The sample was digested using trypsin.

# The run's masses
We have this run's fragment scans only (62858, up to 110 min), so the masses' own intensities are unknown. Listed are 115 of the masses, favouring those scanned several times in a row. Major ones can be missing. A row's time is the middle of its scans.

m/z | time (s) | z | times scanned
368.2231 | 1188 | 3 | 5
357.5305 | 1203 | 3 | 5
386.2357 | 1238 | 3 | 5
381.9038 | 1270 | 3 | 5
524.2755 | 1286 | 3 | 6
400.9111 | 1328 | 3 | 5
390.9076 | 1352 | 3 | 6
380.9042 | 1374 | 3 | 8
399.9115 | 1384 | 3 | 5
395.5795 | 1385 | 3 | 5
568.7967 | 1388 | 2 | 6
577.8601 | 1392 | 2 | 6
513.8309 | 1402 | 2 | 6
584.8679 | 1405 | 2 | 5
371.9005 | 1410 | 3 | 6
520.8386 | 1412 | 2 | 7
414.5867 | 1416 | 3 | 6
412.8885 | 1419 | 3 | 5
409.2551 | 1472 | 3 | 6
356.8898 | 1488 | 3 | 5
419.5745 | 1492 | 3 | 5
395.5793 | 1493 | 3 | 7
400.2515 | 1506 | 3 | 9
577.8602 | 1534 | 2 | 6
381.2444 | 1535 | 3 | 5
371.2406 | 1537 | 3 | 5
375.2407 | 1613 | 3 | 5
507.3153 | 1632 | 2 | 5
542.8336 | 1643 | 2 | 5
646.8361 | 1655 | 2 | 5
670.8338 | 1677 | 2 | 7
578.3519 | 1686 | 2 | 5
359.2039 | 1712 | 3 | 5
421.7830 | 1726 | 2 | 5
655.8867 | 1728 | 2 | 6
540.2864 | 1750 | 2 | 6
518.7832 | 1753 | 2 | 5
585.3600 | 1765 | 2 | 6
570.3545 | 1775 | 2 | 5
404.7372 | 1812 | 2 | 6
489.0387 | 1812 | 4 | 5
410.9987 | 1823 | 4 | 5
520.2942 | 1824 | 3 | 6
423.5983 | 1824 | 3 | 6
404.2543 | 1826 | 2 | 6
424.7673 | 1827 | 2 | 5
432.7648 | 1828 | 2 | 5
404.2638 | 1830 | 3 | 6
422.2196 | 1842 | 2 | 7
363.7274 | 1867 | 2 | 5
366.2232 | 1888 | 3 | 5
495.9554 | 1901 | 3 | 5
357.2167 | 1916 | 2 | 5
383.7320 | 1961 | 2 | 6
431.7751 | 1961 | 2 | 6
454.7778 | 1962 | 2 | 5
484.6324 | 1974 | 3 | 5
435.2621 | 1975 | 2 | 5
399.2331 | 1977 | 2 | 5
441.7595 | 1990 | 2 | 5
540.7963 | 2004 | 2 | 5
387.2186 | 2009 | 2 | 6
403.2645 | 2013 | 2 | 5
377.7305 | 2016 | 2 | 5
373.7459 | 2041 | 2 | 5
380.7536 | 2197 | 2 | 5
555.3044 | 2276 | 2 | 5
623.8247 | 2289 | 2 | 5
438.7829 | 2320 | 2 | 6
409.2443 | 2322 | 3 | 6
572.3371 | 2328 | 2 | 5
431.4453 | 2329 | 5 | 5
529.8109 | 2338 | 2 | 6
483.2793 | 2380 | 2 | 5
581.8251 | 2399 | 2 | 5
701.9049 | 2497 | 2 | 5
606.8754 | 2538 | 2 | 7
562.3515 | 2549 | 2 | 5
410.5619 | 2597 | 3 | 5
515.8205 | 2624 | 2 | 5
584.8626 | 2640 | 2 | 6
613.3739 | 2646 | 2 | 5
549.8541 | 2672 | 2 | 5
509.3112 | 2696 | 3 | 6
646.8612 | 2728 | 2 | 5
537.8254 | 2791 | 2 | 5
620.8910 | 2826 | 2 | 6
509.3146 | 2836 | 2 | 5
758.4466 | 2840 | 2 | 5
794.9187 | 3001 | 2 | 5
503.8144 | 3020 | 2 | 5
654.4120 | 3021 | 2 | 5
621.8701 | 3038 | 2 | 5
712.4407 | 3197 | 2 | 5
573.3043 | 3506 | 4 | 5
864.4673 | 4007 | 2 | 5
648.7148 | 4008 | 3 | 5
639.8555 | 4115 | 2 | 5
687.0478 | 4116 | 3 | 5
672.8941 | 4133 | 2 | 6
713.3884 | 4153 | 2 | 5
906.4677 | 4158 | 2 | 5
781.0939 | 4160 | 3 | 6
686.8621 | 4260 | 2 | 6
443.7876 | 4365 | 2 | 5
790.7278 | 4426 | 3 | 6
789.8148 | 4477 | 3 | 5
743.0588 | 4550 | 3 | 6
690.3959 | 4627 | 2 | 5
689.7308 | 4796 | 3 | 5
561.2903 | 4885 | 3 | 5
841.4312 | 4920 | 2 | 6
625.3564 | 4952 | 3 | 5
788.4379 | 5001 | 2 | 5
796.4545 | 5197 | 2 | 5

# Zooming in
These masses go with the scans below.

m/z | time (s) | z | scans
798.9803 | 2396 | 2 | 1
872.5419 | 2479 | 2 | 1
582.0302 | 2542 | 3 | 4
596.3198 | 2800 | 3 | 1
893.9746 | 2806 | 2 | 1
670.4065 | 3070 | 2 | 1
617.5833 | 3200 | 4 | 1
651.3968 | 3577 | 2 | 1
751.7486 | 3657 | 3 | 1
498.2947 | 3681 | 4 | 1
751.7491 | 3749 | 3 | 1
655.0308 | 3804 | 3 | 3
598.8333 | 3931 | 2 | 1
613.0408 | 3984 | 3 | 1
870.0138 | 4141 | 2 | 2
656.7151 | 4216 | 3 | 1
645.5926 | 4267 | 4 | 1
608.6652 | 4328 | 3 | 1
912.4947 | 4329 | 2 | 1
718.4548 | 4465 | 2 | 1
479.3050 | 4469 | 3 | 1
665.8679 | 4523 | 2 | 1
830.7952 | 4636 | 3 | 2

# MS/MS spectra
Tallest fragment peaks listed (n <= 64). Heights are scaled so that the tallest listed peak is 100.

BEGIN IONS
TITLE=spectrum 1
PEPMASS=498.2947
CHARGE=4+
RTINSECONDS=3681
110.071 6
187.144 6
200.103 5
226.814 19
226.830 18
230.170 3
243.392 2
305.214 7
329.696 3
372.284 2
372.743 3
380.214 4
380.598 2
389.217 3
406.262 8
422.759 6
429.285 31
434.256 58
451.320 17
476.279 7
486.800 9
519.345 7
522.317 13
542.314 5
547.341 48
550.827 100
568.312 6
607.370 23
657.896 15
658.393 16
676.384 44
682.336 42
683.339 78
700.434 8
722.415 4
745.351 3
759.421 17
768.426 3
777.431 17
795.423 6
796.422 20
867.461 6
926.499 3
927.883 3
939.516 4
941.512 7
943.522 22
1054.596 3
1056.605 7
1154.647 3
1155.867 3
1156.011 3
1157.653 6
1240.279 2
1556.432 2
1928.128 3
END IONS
Peptide call: (tmtpro)-ELETLGADLHK(tmtpro)R
Probability: 99%
Competing matches: none in contention
Peak annotations: y_3^2 372.74, y_4^2 429.29, y_5^2 486.80, y_6^2 522.32, y_7^2 550.83, y_8^2 607.37, y_9^2 657.90, y_10^2 722.42, b_1 434.26, b_2 547.34, b_3 676.38, b_4 777.43, y_7-NH3^2 542.31, b_4-H2O 759.42, a_1 406.26, a_2 519.35, immonium H 110.07, cleaved tag 305.21, y_9^2 13C 658.39

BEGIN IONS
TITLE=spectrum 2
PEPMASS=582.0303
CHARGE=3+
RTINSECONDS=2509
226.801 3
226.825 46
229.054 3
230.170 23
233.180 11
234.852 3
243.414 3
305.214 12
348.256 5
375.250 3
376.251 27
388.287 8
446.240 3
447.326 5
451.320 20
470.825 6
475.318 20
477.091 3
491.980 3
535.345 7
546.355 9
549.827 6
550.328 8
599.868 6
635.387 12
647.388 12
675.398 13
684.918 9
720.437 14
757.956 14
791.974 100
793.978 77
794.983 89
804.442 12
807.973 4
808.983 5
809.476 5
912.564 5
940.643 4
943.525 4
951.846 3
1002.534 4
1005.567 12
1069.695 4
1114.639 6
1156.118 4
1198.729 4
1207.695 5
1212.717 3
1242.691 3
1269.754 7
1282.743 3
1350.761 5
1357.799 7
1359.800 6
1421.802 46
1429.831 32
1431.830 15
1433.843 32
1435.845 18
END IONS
Peptide call: (tmtpro)-AVAEEGK(tmtpro)K(tmtpro)
Probability: 99%
Competing matches: none in contention
Peak annotations: y_1 451.32, y_3 940.64, y_3^2 470.83, y_4 1069.70, y_4^2 535.35, y_5 1198.73, y_5^2 599.87, y_6 1269.75, y_6^2 635.39, y_7^2 684.92, b_1 376.25, b_2 475.32, b_3 546.36, b_4 675.40, b_5 804.44, b_7^2 647.39, a_1 348.26, a_2 447.33, cleaved tag 305.21

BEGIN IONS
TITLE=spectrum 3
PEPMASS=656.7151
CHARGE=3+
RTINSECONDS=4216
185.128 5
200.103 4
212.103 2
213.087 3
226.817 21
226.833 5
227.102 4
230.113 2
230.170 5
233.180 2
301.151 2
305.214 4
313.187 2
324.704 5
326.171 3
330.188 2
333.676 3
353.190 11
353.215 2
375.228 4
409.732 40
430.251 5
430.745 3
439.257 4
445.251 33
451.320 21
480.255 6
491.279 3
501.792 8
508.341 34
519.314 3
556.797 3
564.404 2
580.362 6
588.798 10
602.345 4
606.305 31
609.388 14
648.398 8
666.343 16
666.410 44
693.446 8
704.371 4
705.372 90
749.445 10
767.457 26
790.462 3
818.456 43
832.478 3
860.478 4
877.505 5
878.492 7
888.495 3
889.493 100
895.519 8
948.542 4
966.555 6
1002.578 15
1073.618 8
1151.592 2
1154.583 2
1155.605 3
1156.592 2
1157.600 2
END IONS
Peptide call: (tmtpro)-GEDVLAIAQTGTGK(tmtpro)
Probability: 99%
Competing matches: none in contention
Peak annotations: y_1 451.32, y_2 508.34, y_3 609.39, y_4 666.41, y_5 767.46, y_6 895.52, y_7 966.56, b_2 491.28, b_3 606.31, b_4 705.37, b_5 818.46, b_6 889.49, b_7 1002.58, b_8 1073.62, y_4-H2O 648.40, y_4-H2O^2 324.70, y_5-H2O 749.45, y_5-H2O^2 375.23, y_6-H2O 877.51, y_6-NH3 878.49, y_6-H2O^2 439.26, y_7-H2O 948.54, a_5 790.46, int. LA 185.13, int. AQ 200.10, int. QT-H2O 212.10, int. QT 230.11, int. AQT 301.15, int. IAQ 313.19, cleaved tag 305.21

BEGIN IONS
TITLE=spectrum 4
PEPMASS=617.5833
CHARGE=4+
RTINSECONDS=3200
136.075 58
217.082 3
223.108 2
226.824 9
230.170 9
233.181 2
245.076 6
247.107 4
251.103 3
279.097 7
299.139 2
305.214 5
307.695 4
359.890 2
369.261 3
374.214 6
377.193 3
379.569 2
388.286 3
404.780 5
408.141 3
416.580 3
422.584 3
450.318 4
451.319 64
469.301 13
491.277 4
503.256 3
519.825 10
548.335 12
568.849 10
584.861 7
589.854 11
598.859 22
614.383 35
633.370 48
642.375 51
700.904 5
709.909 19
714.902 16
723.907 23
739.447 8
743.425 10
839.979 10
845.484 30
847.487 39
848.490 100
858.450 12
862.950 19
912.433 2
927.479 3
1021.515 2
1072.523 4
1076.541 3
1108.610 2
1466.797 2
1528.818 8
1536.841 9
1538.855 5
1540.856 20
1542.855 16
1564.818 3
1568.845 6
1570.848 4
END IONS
Peptide call: (tmtpro)-K(tmtpro)AETGTSYYDEYK(tmtpro)
Probability: 99%
Competing matches: none in contention
Peak annotations: y_1 451.32, y_2 614.38, y_2^2 307.70, y_3 743.43, y_4 858.45, y_5 1021.52, b_1^2 369.26, b_2^2 404.78, b_3^2 469.30, b_4^2 519.83, b_5^2 548.34, b_6^2 598.86, b_7^2 642.38, b_8^2 723.91, b_10^2 862.95, b_11^2 927.48, b_6-H2O^2 589.85, b_7-H2O^2 633.37, b_8-H2O^2 714.90, int. DE-CO 217.08, int. SY-CO 223.11, int. DE 245.08, int. SY 251.10, int. YD 279.10, int. YDE 408.14, immonium Y 136.08, cleaved tag 305.21

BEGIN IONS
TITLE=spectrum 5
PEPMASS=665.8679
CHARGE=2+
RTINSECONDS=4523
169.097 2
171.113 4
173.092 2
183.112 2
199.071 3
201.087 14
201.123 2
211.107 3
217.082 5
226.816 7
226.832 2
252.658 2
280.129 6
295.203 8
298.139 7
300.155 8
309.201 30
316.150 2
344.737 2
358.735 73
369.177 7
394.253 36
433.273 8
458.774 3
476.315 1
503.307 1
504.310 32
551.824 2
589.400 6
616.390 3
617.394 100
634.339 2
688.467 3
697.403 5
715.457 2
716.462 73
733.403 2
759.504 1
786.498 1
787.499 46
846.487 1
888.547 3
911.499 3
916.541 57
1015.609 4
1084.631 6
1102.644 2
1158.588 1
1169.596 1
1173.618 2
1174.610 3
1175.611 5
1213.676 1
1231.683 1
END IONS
Peptide call: (tmtpro)-DVDVLYFR
Probability: 90%
Competing matches: none in contention
Peak annotations: y_5 697.40, y_7 911.50, b_3 634.34, b_4 733.40, b_5 846.49

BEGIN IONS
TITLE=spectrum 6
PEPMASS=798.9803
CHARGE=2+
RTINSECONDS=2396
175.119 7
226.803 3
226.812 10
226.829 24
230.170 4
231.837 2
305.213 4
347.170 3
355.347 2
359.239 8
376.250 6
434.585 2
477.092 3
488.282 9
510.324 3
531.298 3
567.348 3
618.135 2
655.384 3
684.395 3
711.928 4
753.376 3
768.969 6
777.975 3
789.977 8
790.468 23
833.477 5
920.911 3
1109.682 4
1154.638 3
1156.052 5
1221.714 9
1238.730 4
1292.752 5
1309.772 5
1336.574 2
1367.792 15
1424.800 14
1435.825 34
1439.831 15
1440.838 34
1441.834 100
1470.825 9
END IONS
Peptide call: (tmtpro)-AATK(tmtpro)EEAIR
Probability: 98%
Competing matches: none in contention
Peak annotations: y_1 175.12, y_3 359.24, y_4 488.28, y_8 1221.71, b_1 376.25, b_5 1109.68, b_6 1238.73, b_7 1309.77, b_7^2 655.38, b_8^2 711.93, b_7-NH3 1292.75, parent-H2O^2 789.98, parent-NH3^2 790.47, cleaved tag 305.21

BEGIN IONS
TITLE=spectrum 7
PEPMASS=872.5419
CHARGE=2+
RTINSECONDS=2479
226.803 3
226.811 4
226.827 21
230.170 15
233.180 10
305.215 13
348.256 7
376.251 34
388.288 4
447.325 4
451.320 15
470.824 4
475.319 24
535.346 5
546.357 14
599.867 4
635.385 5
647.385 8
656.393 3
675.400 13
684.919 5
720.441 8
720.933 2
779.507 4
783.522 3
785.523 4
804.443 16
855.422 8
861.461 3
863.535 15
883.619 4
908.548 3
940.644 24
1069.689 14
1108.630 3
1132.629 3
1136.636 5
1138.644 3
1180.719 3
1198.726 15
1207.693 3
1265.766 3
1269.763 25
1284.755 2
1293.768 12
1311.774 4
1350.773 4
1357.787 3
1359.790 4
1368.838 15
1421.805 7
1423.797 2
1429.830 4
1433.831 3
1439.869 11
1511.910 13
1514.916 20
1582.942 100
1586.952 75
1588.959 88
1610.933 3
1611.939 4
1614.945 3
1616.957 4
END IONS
The same neutral mass as scan 2, at another charge. Shared peaks include that scan's y_3, y_4, y_4^2, y_5, y_5^2, y_6, y_6^2 and y_7^2.
Peptide call: (tmtpro)-AVAEEGK(tmtpro)K(tmtpro)
Probability: 99%
Competing matches: none in contention
Peak annotations: y_1 451.32, y_2 883.62, y_3 940.64, y_4 1069.69, y_4^2 535.35, y_5 1198.73, y_5^2 599.87, y_6 1269.76, y_6^2 635.39, y_7 1368.84, y_7^2 684.92, b_1 376.25, b_2 475.32, b_3 546.36, b_4 675.40, b_5 804.44, b_6 861.46, b_7 1293.77, b_7^2 647.39, y_5-H2O 1180.72, a_1 348.26, a_2 447.33, a_7 1265.77, parent-H2O^2 863.54, cleaved tag 305.22

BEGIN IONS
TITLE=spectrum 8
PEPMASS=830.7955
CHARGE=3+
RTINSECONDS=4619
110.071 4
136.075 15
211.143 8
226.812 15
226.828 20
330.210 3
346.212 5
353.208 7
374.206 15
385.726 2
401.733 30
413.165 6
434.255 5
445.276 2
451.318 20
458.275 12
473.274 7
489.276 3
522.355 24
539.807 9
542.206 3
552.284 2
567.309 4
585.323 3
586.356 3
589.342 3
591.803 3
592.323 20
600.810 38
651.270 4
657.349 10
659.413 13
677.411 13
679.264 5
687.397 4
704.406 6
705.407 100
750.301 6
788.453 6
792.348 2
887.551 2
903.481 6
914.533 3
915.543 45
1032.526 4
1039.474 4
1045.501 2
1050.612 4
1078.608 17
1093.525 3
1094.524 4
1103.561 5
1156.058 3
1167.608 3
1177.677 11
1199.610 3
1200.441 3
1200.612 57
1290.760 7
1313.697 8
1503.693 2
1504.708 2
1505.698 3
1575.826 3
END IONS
Peptide call: (tmtpro)-ETGIPLYVLPAEDEHAK(tmtpro)
Probability: 99%
Competing matches: none in contention
Peak annotations: y_1 451.32, y_2 522.36, y_3 659.41, y_3^2 330.21, y_4 788.45, y_5 903.48, y_6 1032.53, y_7 1103.56, y_7^2 552.28, y_8 1200.61, y_8^2 600.81, y_9 1313.70, y_9^2 657.35, y_11 1575.83, b_1 434.26, b_3 592.32, b_4 705.41, b_6 915.54, b_7 1078.61, b_8 1177.68, b_9 1290.76, y_4-H2O^2 385.73, y_8-H2O^2 591.80, b_4-H2O 687.40, a_4 677.41, a_6 887.55, a_7 1050.61, int. IP 211.14, int. PLY 374.21, int. PAED 413.17, int. PLYV 473.27, int. PAEDE 542.21, int. PLYVL 586.36, int. PAEDEH 679.26, immonium H 110.07, immonium Y 136.08

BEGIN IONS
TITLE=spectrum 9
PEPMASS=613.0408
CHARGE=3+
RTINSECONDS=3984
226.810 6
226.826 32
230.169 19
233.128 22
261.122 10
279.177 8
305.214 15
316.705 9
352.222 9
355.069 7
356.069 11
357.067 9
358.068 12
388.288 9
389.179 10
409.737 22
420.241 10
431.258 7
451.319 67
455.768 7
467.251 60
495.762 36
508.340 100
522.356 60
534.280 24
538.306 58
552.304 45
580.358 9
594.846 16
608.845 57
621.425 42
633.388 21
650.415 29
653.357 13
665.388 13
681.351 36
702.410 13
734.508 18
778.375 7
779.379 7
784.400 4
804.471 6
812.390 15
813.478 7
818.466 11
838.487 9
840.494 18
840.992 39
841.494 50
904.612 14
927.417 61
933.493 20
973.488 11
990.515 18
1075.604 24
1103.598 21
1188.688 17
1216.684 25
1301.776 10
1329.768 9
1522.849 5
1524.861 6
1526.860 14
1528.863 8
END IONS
Peptide call: (tmtpro)-RLEDDGILIGK(tmtpro)
Probability: 50%
Competing matches: (tmtpro)-RLEDDGILLGK(tmtpro) (prob. 50%)
Mass alone cannot separate the I and L versions.
Peak annotations under the best match: y_1 451.32, y_2 508.34, y_3 621.43, y_4 734.51, y_6 904.61, b_3^2 352.22, b_4 818.47, b_4^2 409.74, b_5 933.49, b_5^2 467.25, b_6 990.52, b_6^2 495.76, b_7 1103.60, b_7^2 552.30, b_8 1216.68, b_8^2 608.85, b_9 1329.77, b_9^2 665.39, b_6-NH3 973.49, a_7 1075.60, a_8 1188.69, a_9 1301.78, cleaved tag 305.21
Looks chimeric with: (tmtpro)-DNFMDPYQAK(tmtpro) (3+), giving y_2 522.36, b_2 534.28, y_3 650.42, b_3 681.35, b_4 812.39, y_4 813.48, b_5 927.42

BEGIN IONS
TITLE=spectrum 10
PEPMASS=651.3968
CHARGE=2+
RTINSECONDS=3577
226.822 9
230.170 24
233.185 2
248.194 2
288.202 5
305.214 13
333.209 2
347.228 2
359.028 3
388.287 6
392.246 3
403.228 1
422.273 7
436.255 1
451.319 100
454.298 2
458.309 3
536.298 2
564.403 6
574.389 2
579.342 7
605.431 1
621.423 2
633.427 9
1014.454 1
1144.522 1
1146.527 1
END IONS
Peptide call: no confident match

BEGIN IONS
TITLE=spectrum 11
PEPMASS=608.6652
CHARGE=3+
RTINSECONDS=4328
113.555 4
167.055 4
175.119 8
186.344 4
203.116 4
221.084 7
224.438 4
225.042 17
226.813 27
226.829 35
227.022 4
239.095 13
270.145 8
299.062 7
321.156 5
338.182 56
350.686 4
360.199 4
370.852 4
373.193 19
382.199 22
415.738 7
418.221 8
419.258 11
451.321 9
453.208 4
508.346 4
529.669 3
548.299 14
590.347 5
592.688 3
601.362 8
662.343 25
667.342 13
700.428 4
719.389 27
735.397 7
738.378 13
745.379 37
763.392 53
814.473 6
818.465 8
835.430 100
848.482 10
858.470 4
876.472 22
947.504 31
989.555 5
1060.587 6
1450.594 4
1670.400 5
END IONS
Peptide call: (tmtpro)-NENTLLPATLDYR
Probability: 99%
Competing matches: none in contention
Peak annotations: y_1 175.12, y_2 338.18, y_3 453.21, y_5 667.34, y_6 738.38, y_7 835.43, y_7^2 418.22, b_1 419.26, b_2 548.30, b_3 662.34, b_4 763.39, b_5 876.47, b_6 989.56, y_2-NH3 321.16, b_4-H2O 745.38, b_5-H2O 858.47, a_4 735.40, a_5 848.48, int. PAT 270.15

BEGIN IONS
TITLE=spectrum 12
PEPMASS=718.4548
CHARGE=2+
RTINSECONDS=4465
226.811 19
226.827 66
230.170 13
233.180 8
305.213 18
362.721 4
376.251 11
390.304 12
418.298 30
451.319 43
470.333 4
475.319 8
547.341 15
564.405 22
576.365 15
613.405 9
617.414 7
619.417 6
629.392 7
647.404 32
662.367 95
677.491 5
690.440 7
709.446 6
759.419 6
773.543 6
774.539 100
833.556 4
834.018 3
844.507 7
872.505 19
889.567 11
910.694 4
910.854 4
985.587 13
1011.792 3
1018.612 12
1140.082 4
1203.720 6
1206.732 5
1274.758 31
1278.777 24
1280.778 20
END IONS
Peptide call: (tmtpro)-IEDPLLK(tmtpro)
Probability: 99%
Competing matches: none in contention
Peak annotations: y_1 451.32, y_2 564.41, y_3 677.49, y_4 774.54, y_5 889.57, y_6 1018.61, b_1 418.30, b_2 547.34, b_3 662.37, b_4 759.42, b_5 872.51, b_6 985.59, a_1 390.30, a_5 844.51, parent-H2O^2 709.45, cleaved tag 305.21

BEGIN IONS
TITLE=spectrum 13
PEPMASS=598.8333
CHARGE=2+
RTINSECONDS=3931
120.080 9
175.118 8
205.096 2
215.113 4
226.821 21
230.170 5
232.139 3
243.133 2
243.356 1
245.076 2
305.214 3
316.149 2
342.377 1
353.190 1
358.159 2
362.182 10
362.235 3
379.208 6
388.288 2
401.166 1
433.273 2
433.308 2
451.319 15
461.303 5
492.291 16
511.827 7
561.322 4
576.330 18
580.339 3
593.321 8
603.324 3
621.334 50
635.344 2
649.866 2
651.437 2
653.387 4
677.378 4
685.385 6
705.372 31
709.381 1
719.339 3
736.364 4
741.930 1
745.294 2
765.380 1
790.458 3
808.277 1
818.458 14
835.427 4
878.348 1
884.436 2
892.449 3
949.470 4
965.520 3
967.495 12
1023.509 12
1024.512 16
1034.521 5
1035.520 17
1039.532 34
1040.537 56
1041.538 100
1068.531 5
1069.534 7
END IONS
Peptide call: (tmtpro)-GVDEIFGR
Probability: 99%
Competing matches: none in contention
Peak annotations: y_1 175.12, y_2 232.14, y_3 379.21, y_4 492.29, y_5 621.33, y_6 736.36, y_7 835.43, b_1 362.24, b_2 461.30, b_3 576.33, b_4 705.37, b_5 818.46, b_6 965.52, y_2-NH3 215.11, y_3-NH3 362.18, y_5-H2O 603.32, y_6-NH3 719.34, a_2 433.31, a_4 677.38, a_5 790.46, int. DEI 358.16, immonium F 120.08, cleaved tag 305.21

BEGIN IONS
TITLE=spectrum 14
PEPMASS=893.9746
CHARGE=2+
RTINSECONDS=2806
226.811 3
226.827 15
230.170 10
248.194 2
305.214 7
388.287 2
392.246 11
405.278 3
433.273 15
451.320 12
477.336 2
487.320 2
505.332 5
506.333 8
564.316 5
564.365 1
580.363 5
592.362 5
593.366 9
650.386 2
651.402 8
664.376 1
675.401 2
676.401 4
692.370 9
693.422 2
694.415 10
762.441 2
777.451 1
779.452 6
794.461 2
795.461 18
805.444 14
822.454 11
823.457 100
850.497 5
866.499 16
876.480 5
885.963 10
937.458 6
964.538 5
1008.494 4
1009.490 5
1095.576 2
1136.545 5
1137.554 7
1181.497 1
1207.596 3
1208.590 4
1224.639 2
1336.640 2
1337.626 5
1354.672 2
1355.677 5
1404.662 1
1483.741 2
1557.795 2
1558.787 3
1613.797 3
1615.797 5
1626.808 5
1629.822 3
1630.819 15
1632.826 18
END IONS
Peptide call: (tmtpro)-QMQMNAQAEK(tmtpro)
Probability: 99%
Competing matches: none in contention
Peak annotations: y_1 451.32, y_2 580.36, y_3 651.40, y_4 779.45, y_5 850.50, y_6 964.54, y_7 1095.58, y_9 1354.67, b_1 433.27, b_2 564.32, b_3 692.37, b_5 937.46, b_6 1008.49, b_7 1136.55, b_8 1207.60, b_9 1336.64, y_4-NH3 762.44, a_1 405.28, a_3 664.38, cleaved tag 305.21, b_6 13C 1009.49, b_7 13C 1137.55, b_8 13C 1208.59

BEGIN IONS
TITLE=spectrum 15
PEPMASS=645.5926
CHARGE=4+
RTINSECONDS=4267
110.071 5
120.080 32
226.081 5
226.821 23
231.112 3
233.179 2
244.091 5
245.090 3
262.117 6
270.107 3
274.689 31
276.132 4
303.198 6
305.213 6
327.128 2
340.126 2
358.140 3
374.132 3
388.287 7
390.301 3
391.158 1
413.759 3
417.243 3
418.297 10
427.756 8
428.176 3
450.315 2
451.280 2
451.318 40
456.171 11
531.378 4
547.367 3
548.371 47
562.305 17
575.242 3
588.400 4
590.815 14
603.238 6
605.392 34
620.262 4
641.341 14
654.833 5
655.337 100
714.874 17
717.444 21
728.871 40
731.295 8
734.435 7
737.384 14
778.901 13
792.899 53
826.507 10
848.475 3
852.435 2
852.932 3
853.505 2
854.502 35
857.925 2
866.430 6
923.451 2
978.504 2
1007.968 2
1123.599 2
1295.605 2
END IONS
Peptide call: (tmtpro)-ILGEHPGDGEFQFNEGPK(tmtpro)
Probability: 99%
Competing matches: none in contention
Peak annotations: y_1 451.32, y_2 548.37, y_2^2 274.69, y_3 605.39, y_3^2 303.20, y_4 734.44, y_5 848.48, b_1 418.30, b_2 531.38, b_3 588.40, b_4 717.44, b_5 854.50, b_5^2 427.76, b_8 1123.60, b_8^2 562.31, b_9^2 590.82, b_10^2 655.34, b_11^2 728.87, b_12^2 792.90, b_13^2 866.43, b_14^2 923.45, b_13-NH3^2 857.93, b_16-NH3^2 1007.97, a_1 390.30, a_5 826.51, int. NE-H2O 226.08, int. NE 244.09, int. FN 262.12, int. PGD 270.11, int. FQ 276.13, int. PGDG 327.13, int. FNE 391.16, int. PGDGE 456.17, int. PGDGEF 603.24, immonium H 110.07, immonium F 120.08, cleaved tag 305.21

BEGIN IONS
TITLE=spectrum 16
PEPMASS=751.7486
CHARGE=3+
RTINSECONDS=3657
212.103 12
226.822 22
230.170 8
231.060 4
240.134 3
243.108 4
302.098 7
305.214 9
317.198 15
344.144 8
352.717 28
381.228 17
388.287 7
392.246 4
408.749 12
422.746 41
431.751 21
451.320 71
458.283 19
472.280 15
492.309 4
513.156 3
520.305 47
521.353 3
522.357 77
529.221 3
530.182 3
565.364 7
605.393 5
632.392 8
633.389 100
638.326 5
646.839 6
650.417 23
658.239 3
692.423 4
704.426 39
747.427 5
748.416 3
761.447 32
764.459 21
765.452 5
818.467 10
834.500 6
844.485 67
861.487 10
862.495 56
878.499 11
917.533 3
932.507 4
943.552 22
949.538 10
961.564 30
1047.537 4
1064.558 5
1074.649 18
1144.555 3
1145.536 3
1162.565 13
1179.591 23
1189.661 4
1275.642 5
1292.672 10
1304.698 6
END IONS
Peptide call: (tmtpro)-SGALAGTVLN(deam)DANNQAK(tmtpro)
Probability: 98%
Competing matches: none in contention
Peak annotations: y_1 451.32, y_2 522.36, y_3 650.42, y_4 764.46, y_5 878.50, y_6 949.54, y_7 1064.56, y_8 1179.59, y_9 1292.67, y_9^2 646.84, b_1 392.25, b_3 520.31, b_4 633.39, b_5 704.43, b_6 761.45, b_7 862.50, b_8 961.56, b_9 1074.65, b_11 1304.70, y_3-NH3^2 317.20, y_4-NH3 747.43, y_6-NH3 932.51, y_7-NH3 1047.54, y_8-NH3 1162.57, y_9-NH3 1275.64, y_9-NH3^2 638.33, b_7-H2O 844.49, b_8-H2O 943.55, a_3 492.31, a_4 605.39, a_7 834.50, int. N(deam)D 231.06, int. NQ 243.11, int. N(deam)DA 302.10, int. LN(deam)D 344.14, cleaved tag 305.21

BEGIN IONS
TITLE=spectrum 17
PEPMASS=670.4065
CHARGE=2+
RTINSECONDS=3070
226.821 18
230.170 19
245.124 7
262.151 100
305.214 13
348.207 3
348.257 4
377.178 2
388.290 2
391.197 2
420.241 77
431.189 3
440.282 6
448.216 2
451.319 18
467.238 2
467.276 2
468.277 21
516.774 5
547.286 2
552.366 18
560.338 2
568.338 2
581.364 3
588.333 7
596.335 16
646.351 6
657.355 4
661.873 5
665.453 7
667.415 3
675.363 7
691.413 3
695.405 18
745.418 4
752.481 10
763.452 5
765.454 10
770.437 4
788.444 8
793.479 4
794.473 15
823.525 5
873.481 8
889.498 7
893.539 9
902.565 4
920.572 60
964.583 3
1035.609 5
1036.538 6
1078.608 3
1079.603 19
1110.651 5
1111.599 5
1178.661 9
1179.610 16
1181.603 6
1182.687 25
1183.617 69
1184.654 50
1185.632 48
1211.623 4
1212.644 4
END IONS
Peptide call: (tmtpro)-DPASLTK(tmtpro)
Probability: 99%
Competing matches: none in contention
Peak annotations: y_1 451.32, y_2 552.37, y_3 665.45, y_4 752.48, y_5 823.53, y_6 920.57, b_1 420.24, b_3 588.33, b_4 675.36, b_5 788.44, b_6 889.50, y_6-H2O 902.57, b_4-H2O 657.36, b_5-H2O 770.44, a_3 560.34, cleaved tag 305.21

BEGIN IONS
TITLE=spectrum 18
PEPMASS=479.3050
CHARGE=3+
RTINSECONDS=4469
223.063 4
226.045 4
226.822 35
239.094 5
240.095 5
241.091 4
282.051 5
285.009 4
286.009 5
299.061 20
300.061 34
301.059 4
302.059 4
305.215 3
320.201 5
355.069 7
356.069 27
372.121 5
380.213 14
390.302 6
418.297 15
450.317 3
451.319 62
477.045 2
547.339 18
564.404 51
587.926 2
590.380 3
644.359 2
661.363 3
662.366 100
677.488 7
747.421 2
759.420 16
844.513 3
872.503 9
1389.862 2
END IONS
Same neutral mass as scan 12, in a different charge state and at about the same time. Shared peaks include that scan's b_1, b_2, b_3, b_4, b_5, y_1, y_2 and y_3.
Peptide call: (tmtpro)-IEDPLLK(tmtpro)
Probability: 98%
Competing matches: none in contention
Peak annotations: y_1 451.32, y_2 564.40, y_3 677.49, b_1 418.30, b_2 547.34, b_3 662.37, b_4 759.42, b_5 872.50, b_3-H2O 644.36, a_1 390.30, a_5 844.51, cleaved tag 305.22

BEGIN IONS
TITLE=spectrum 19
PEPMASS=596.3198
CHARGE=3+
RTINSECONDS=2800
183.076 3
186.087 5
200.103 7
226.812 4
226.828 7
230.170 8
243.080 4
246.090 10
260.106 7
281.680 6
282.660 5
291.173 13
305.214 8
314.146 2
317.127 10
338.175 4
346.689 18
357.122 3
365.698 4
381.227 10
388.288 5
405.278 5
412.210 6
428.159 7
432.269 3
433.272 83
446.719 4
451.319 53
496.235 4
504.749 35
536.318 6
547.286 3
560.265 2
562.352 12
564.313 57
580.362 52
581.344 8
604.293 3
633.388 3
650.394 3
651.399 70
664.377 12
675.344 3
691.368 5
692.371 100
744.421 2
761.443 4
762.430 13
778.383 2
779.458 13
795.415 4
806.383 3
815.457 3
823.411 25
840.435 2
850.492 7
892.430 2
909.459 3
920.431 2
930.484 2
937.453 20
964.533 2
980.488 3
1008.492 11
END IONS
The same neutral mass as scan 14, at another charge and at about the same time. Shared peaks include that scan's b_5, b_6, y_1, y_2, y_3, y_4, y_5 and y_6.
Peptide call: (tmtpro)-QMQMNAQAEK(tmtpro)
Probability: 99%
Competing matches: none in contention
Peak annotations: y_1 451.32, y_2 580.36, y_3 651.40, y_4 779.46, y_5 850.49, y_6 964.53, b_1 433.27, b_2 564.31, b_3 692.37, b_4 823.41, b_5 937.45, b_6 1008.49, y_2-H2O 562.35, y_2-H2O^2 281.68, y_3-H2O 633.39, y_4-H2O 761.44, y_4-NH3 762.43, y_4-H2O^2 381.23, b_2-NH3 547.29, b_3-NH3 675.34, b_4-NH3 806.38, b_5-NH3 920.43, a_1 405.28, a_2 536.32, a_3 664.38, a_4 795.42, a_5 909.46, int. NA 186.09, int. AQ 200.10, int. MN 246.09, int. MQ 260.11, int. NAQ 314.15, int. MNA 317.13, cleaved tag 305.21

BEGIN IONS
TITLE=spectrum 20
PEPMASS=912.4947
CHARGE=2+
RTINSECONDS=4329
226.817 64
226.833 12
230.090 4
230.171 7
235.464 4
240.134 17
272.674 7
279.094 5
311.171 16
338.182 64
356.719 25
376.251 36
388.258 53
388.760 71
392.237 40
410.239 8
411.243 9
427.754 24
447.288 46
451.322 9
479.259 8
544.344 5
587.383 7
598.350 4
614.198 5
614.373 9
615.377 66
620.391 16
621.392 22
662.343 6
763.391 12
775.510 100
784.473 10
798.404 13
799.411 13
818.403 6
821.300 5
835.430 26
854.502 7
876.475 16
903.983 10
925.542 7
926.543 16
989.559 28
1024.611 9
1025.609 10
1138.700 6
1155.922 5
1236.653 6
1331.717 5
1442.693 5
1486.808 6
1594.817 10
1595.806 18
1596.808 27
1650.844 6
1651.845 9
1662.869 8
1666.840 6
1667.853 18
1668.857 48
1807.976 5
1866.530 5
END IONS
The same neutral mass as scan 11, at another charge and at about the same time. The peaks in common include that scan's b_3, b_4, b_5, b_6, y_2 and y_7.
Peptide call: (tmtpro)-NENTLLPATLDYR
Probability: 90%
Competing matches: none in contention
Peak annotations: y_2 338.18, y_7 835.43, b_3 662.34, b_4 763.39, b_5 876.48, b_6 989.56, b_11 1486.81, y_7-NH3 818.40, parent-NH3^2 903.98
Looks chimeric with: (tmtpro)-AAPAPAAAVIPFDTDEDPRAK(tmtpro) (3+), giving b_2 447.29, y_1 451.32, b_3 544.34, b_4 615.38, y_4 775.51, b_7 854.50, b_8 925.54, b_9 1024.61

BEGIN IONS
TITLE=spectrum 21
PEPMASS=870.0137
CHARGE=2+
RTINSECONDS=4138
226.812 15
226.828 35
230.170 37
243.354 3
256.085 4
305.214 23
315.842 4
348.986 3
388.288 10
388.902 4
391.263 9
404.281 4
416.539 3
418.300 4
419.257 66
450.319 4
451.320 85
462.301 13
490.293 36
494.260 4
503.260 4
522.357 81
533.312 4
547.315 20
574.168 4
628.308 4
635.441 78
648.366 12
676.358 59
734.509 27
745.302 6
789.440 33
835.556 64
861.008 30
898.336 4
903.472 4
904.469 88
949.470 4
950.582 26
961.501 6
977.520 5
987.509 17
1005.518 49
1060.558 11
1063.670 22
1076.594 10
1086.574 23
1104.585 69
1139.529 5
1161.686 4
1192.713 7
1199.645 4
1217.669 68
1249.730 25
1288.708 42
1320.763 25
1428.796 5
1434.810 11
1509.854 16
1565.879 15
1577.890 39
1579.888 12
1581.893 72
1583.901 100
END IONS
Peptide call: (tmtpro)-NAGELDTVLAK(tmtpro)
Probability: 99%
Competing matches: none in contention
Peak annotations: y_1 451.32, y_2 522.36, y_3 635.44, y_4 734.51, y_5 835.56, y_6 950.58, y_7 1063.67, y_8 1192.71, y_9 1249.73, y_10 1320.76, b_1 419.26, b_2 490.29, b_3 547.32, b_4 676.36, b_5 789.44, b_6 904.47, b_7 1005.52, b_8 1104.59, b_9 1217.67, b_10 1288.71, b_7-H2O 987.51, b_8-H2O 1086.57, a_1 391.26, a_2 462.30, a_4 648.37, a_7 977.52, a_8 1076.59, parent-H2O^2 861.01, cleaved tag 305.21

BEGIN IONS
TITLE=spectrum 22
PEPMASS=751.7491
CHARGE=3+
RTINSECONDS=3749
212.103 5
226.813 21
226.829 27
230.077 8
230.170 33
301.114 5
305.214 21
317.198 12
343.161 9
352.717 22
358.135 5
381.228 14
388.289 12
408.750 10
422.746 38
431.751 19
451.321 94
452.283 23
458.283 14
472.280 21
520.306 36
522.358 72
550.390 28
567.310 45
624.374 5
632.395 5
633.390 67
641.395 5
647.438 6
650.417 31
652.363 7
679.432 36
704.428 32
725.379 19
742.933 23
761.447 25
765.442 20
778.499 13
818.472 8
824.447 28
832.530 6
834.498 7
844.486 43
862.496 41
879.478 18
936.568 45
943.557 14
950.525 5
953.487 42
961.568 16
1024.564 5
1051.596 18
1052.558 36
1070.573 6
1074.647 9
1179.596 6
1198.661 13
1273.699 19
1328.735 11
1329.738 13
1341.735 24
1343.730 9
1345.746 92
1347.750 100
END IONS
Same precursor as scan 16, but 2 min later. A modification may sit on another residue here, which would move the fragments between the two sites. Recurring here: that scan's b_6, b_7, b_8, b_9, y_1, y_2, y_3 and y_8.
Peptide call: (tmtpro)-SGALAGTVLNDANN(deam)QAK(tmtpro)
Probability: 95%
Competing matches: none in contention
Peak annotations: y_1 451.32, y_2 522.36, y_3 650.42, y_4 765.44, y_6 950.53, y_8 1179.60, b_3 520.31, b_4 633.39, b_5 704.43, b_6 761.45, b_7 862.50, b_8 961.57, b_9 1074.65, y_3-NH3^2 317.20, b_7-H2O 844.49, b_8-H2O 943.56, a_7 834.50, int. NDA 301.11, int. LND 343.16, int. NN(deam)Q 358.14, cleaved tag 305.21

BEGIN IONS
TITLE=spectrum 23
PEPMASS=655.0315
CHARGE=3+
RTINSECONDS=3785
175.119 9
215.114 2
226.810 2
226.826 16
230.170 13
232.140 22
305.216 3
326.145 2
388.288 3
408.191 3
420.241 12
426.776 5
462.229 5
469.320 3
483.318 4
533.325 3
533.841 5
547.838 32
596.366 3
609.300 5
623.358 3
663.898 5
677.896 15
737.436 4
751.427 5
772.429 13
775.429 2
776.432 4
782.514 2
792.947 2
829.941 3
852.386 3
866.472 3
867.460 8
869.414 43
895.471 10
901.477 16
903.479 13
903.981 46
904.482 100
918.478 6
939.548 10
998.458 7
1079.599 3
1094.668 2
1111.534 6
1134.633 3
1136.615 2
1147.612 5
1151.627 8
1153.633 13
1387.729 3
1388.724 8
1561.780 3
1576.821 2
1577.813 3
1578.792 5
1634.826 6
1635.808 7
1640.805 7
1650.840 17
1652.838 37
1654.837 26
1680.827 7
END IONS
Peptide call: (tmtpro)-DK(tmtpro)LEPYFTEGR
Probability: 99%
Competing matches: none in contention
Peak annotations: y_1 175.12, y_2 232.14, y_4 462.23, y_5 609.30, y_7 869.41, y_8 998.46, y_9 1111.53, y_10^2 772.43, b_1 420.24, b_2^2 426.78, b_3^2 483.32, b_4 1094.67, b_4^2 547.84, b_5^2 596.37, b_6^2 677.90, b_7^2 751.43, b_9^2 866.47, y_2-NH3 215.11, y_7-NH3 852.39, b_8-H2O^2 792.95, int. PYF 408.19, cleaved tag 305.22

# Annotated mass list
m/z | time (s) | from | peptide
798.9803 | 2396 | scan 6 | (tmtpro)-AATK(tmtpro)EEAIR
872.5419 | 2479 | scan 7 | (tmtpro)-AVAEEGK(tmtpro)K(tmtpro)
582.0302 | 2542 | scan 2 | (tmtpro)-AVAEEGK(tmtpro)K(tmtpro)
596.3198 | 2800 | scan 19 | (tmtpro)-QMQMNAQAEK(tmtpro)
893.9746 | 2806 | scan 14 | (tmtpro)-QMQMNAQAEK(tmtpro)
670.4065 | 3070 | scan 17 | (tmtpro)-DPASLTK(tmtpro)
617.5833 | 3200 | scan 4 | (tmtpro)-K(tmtpro)AETGTSYYDEYK(tmtpro)
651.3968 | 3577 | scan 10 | unknown
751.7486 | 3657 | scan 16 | (tmtpro)-SGALAGTVLN(deam)DANNQAK(tmtpro)
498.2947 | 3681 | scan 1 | (tmtpro)-ELETLGADLHK(tmtpro)R
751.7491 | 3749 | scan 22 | (tmtpro)-SGALAGTVLNDANN(deam)QAK(tmtpro)
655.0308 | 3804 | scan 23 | (tmtpro)-DK(tmtpro)LEPYFTEGR
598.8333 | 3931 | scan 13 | (tmtpro)-GVDEIFGR
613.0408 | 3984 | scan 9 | (tmtpro)-RLEDDGILIGK(tmtpro) (I or L uncertain)
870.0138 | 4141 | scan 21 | (tmtpro)-NAGELDTVLAK(tmtpro)
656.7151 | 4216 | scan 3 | (tmtpro)-GEDVLAIAQTGTGK(tmtpro)
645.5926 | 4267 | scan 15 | (tmtpro)-ILGEHPGDGEFQFNEGPK(tmtpro)
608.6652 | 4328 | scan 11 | (tmtpro)-NENTLLPATLDYR
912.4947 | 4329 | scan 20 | (tmtpro)-NENTLLPATLDYR
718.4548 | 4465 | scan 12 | (tmtpro)-IEDPLLK(tmtpro)
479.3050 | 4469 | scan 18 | (tmtpro)-IEDPLLK(tmtpro)
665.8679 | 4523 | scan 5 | (tmtpro)-DVDVLYFR
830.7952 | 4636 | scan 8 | (tmtpro)-ETGIPLYVLPAEDEHAK(tmtpro)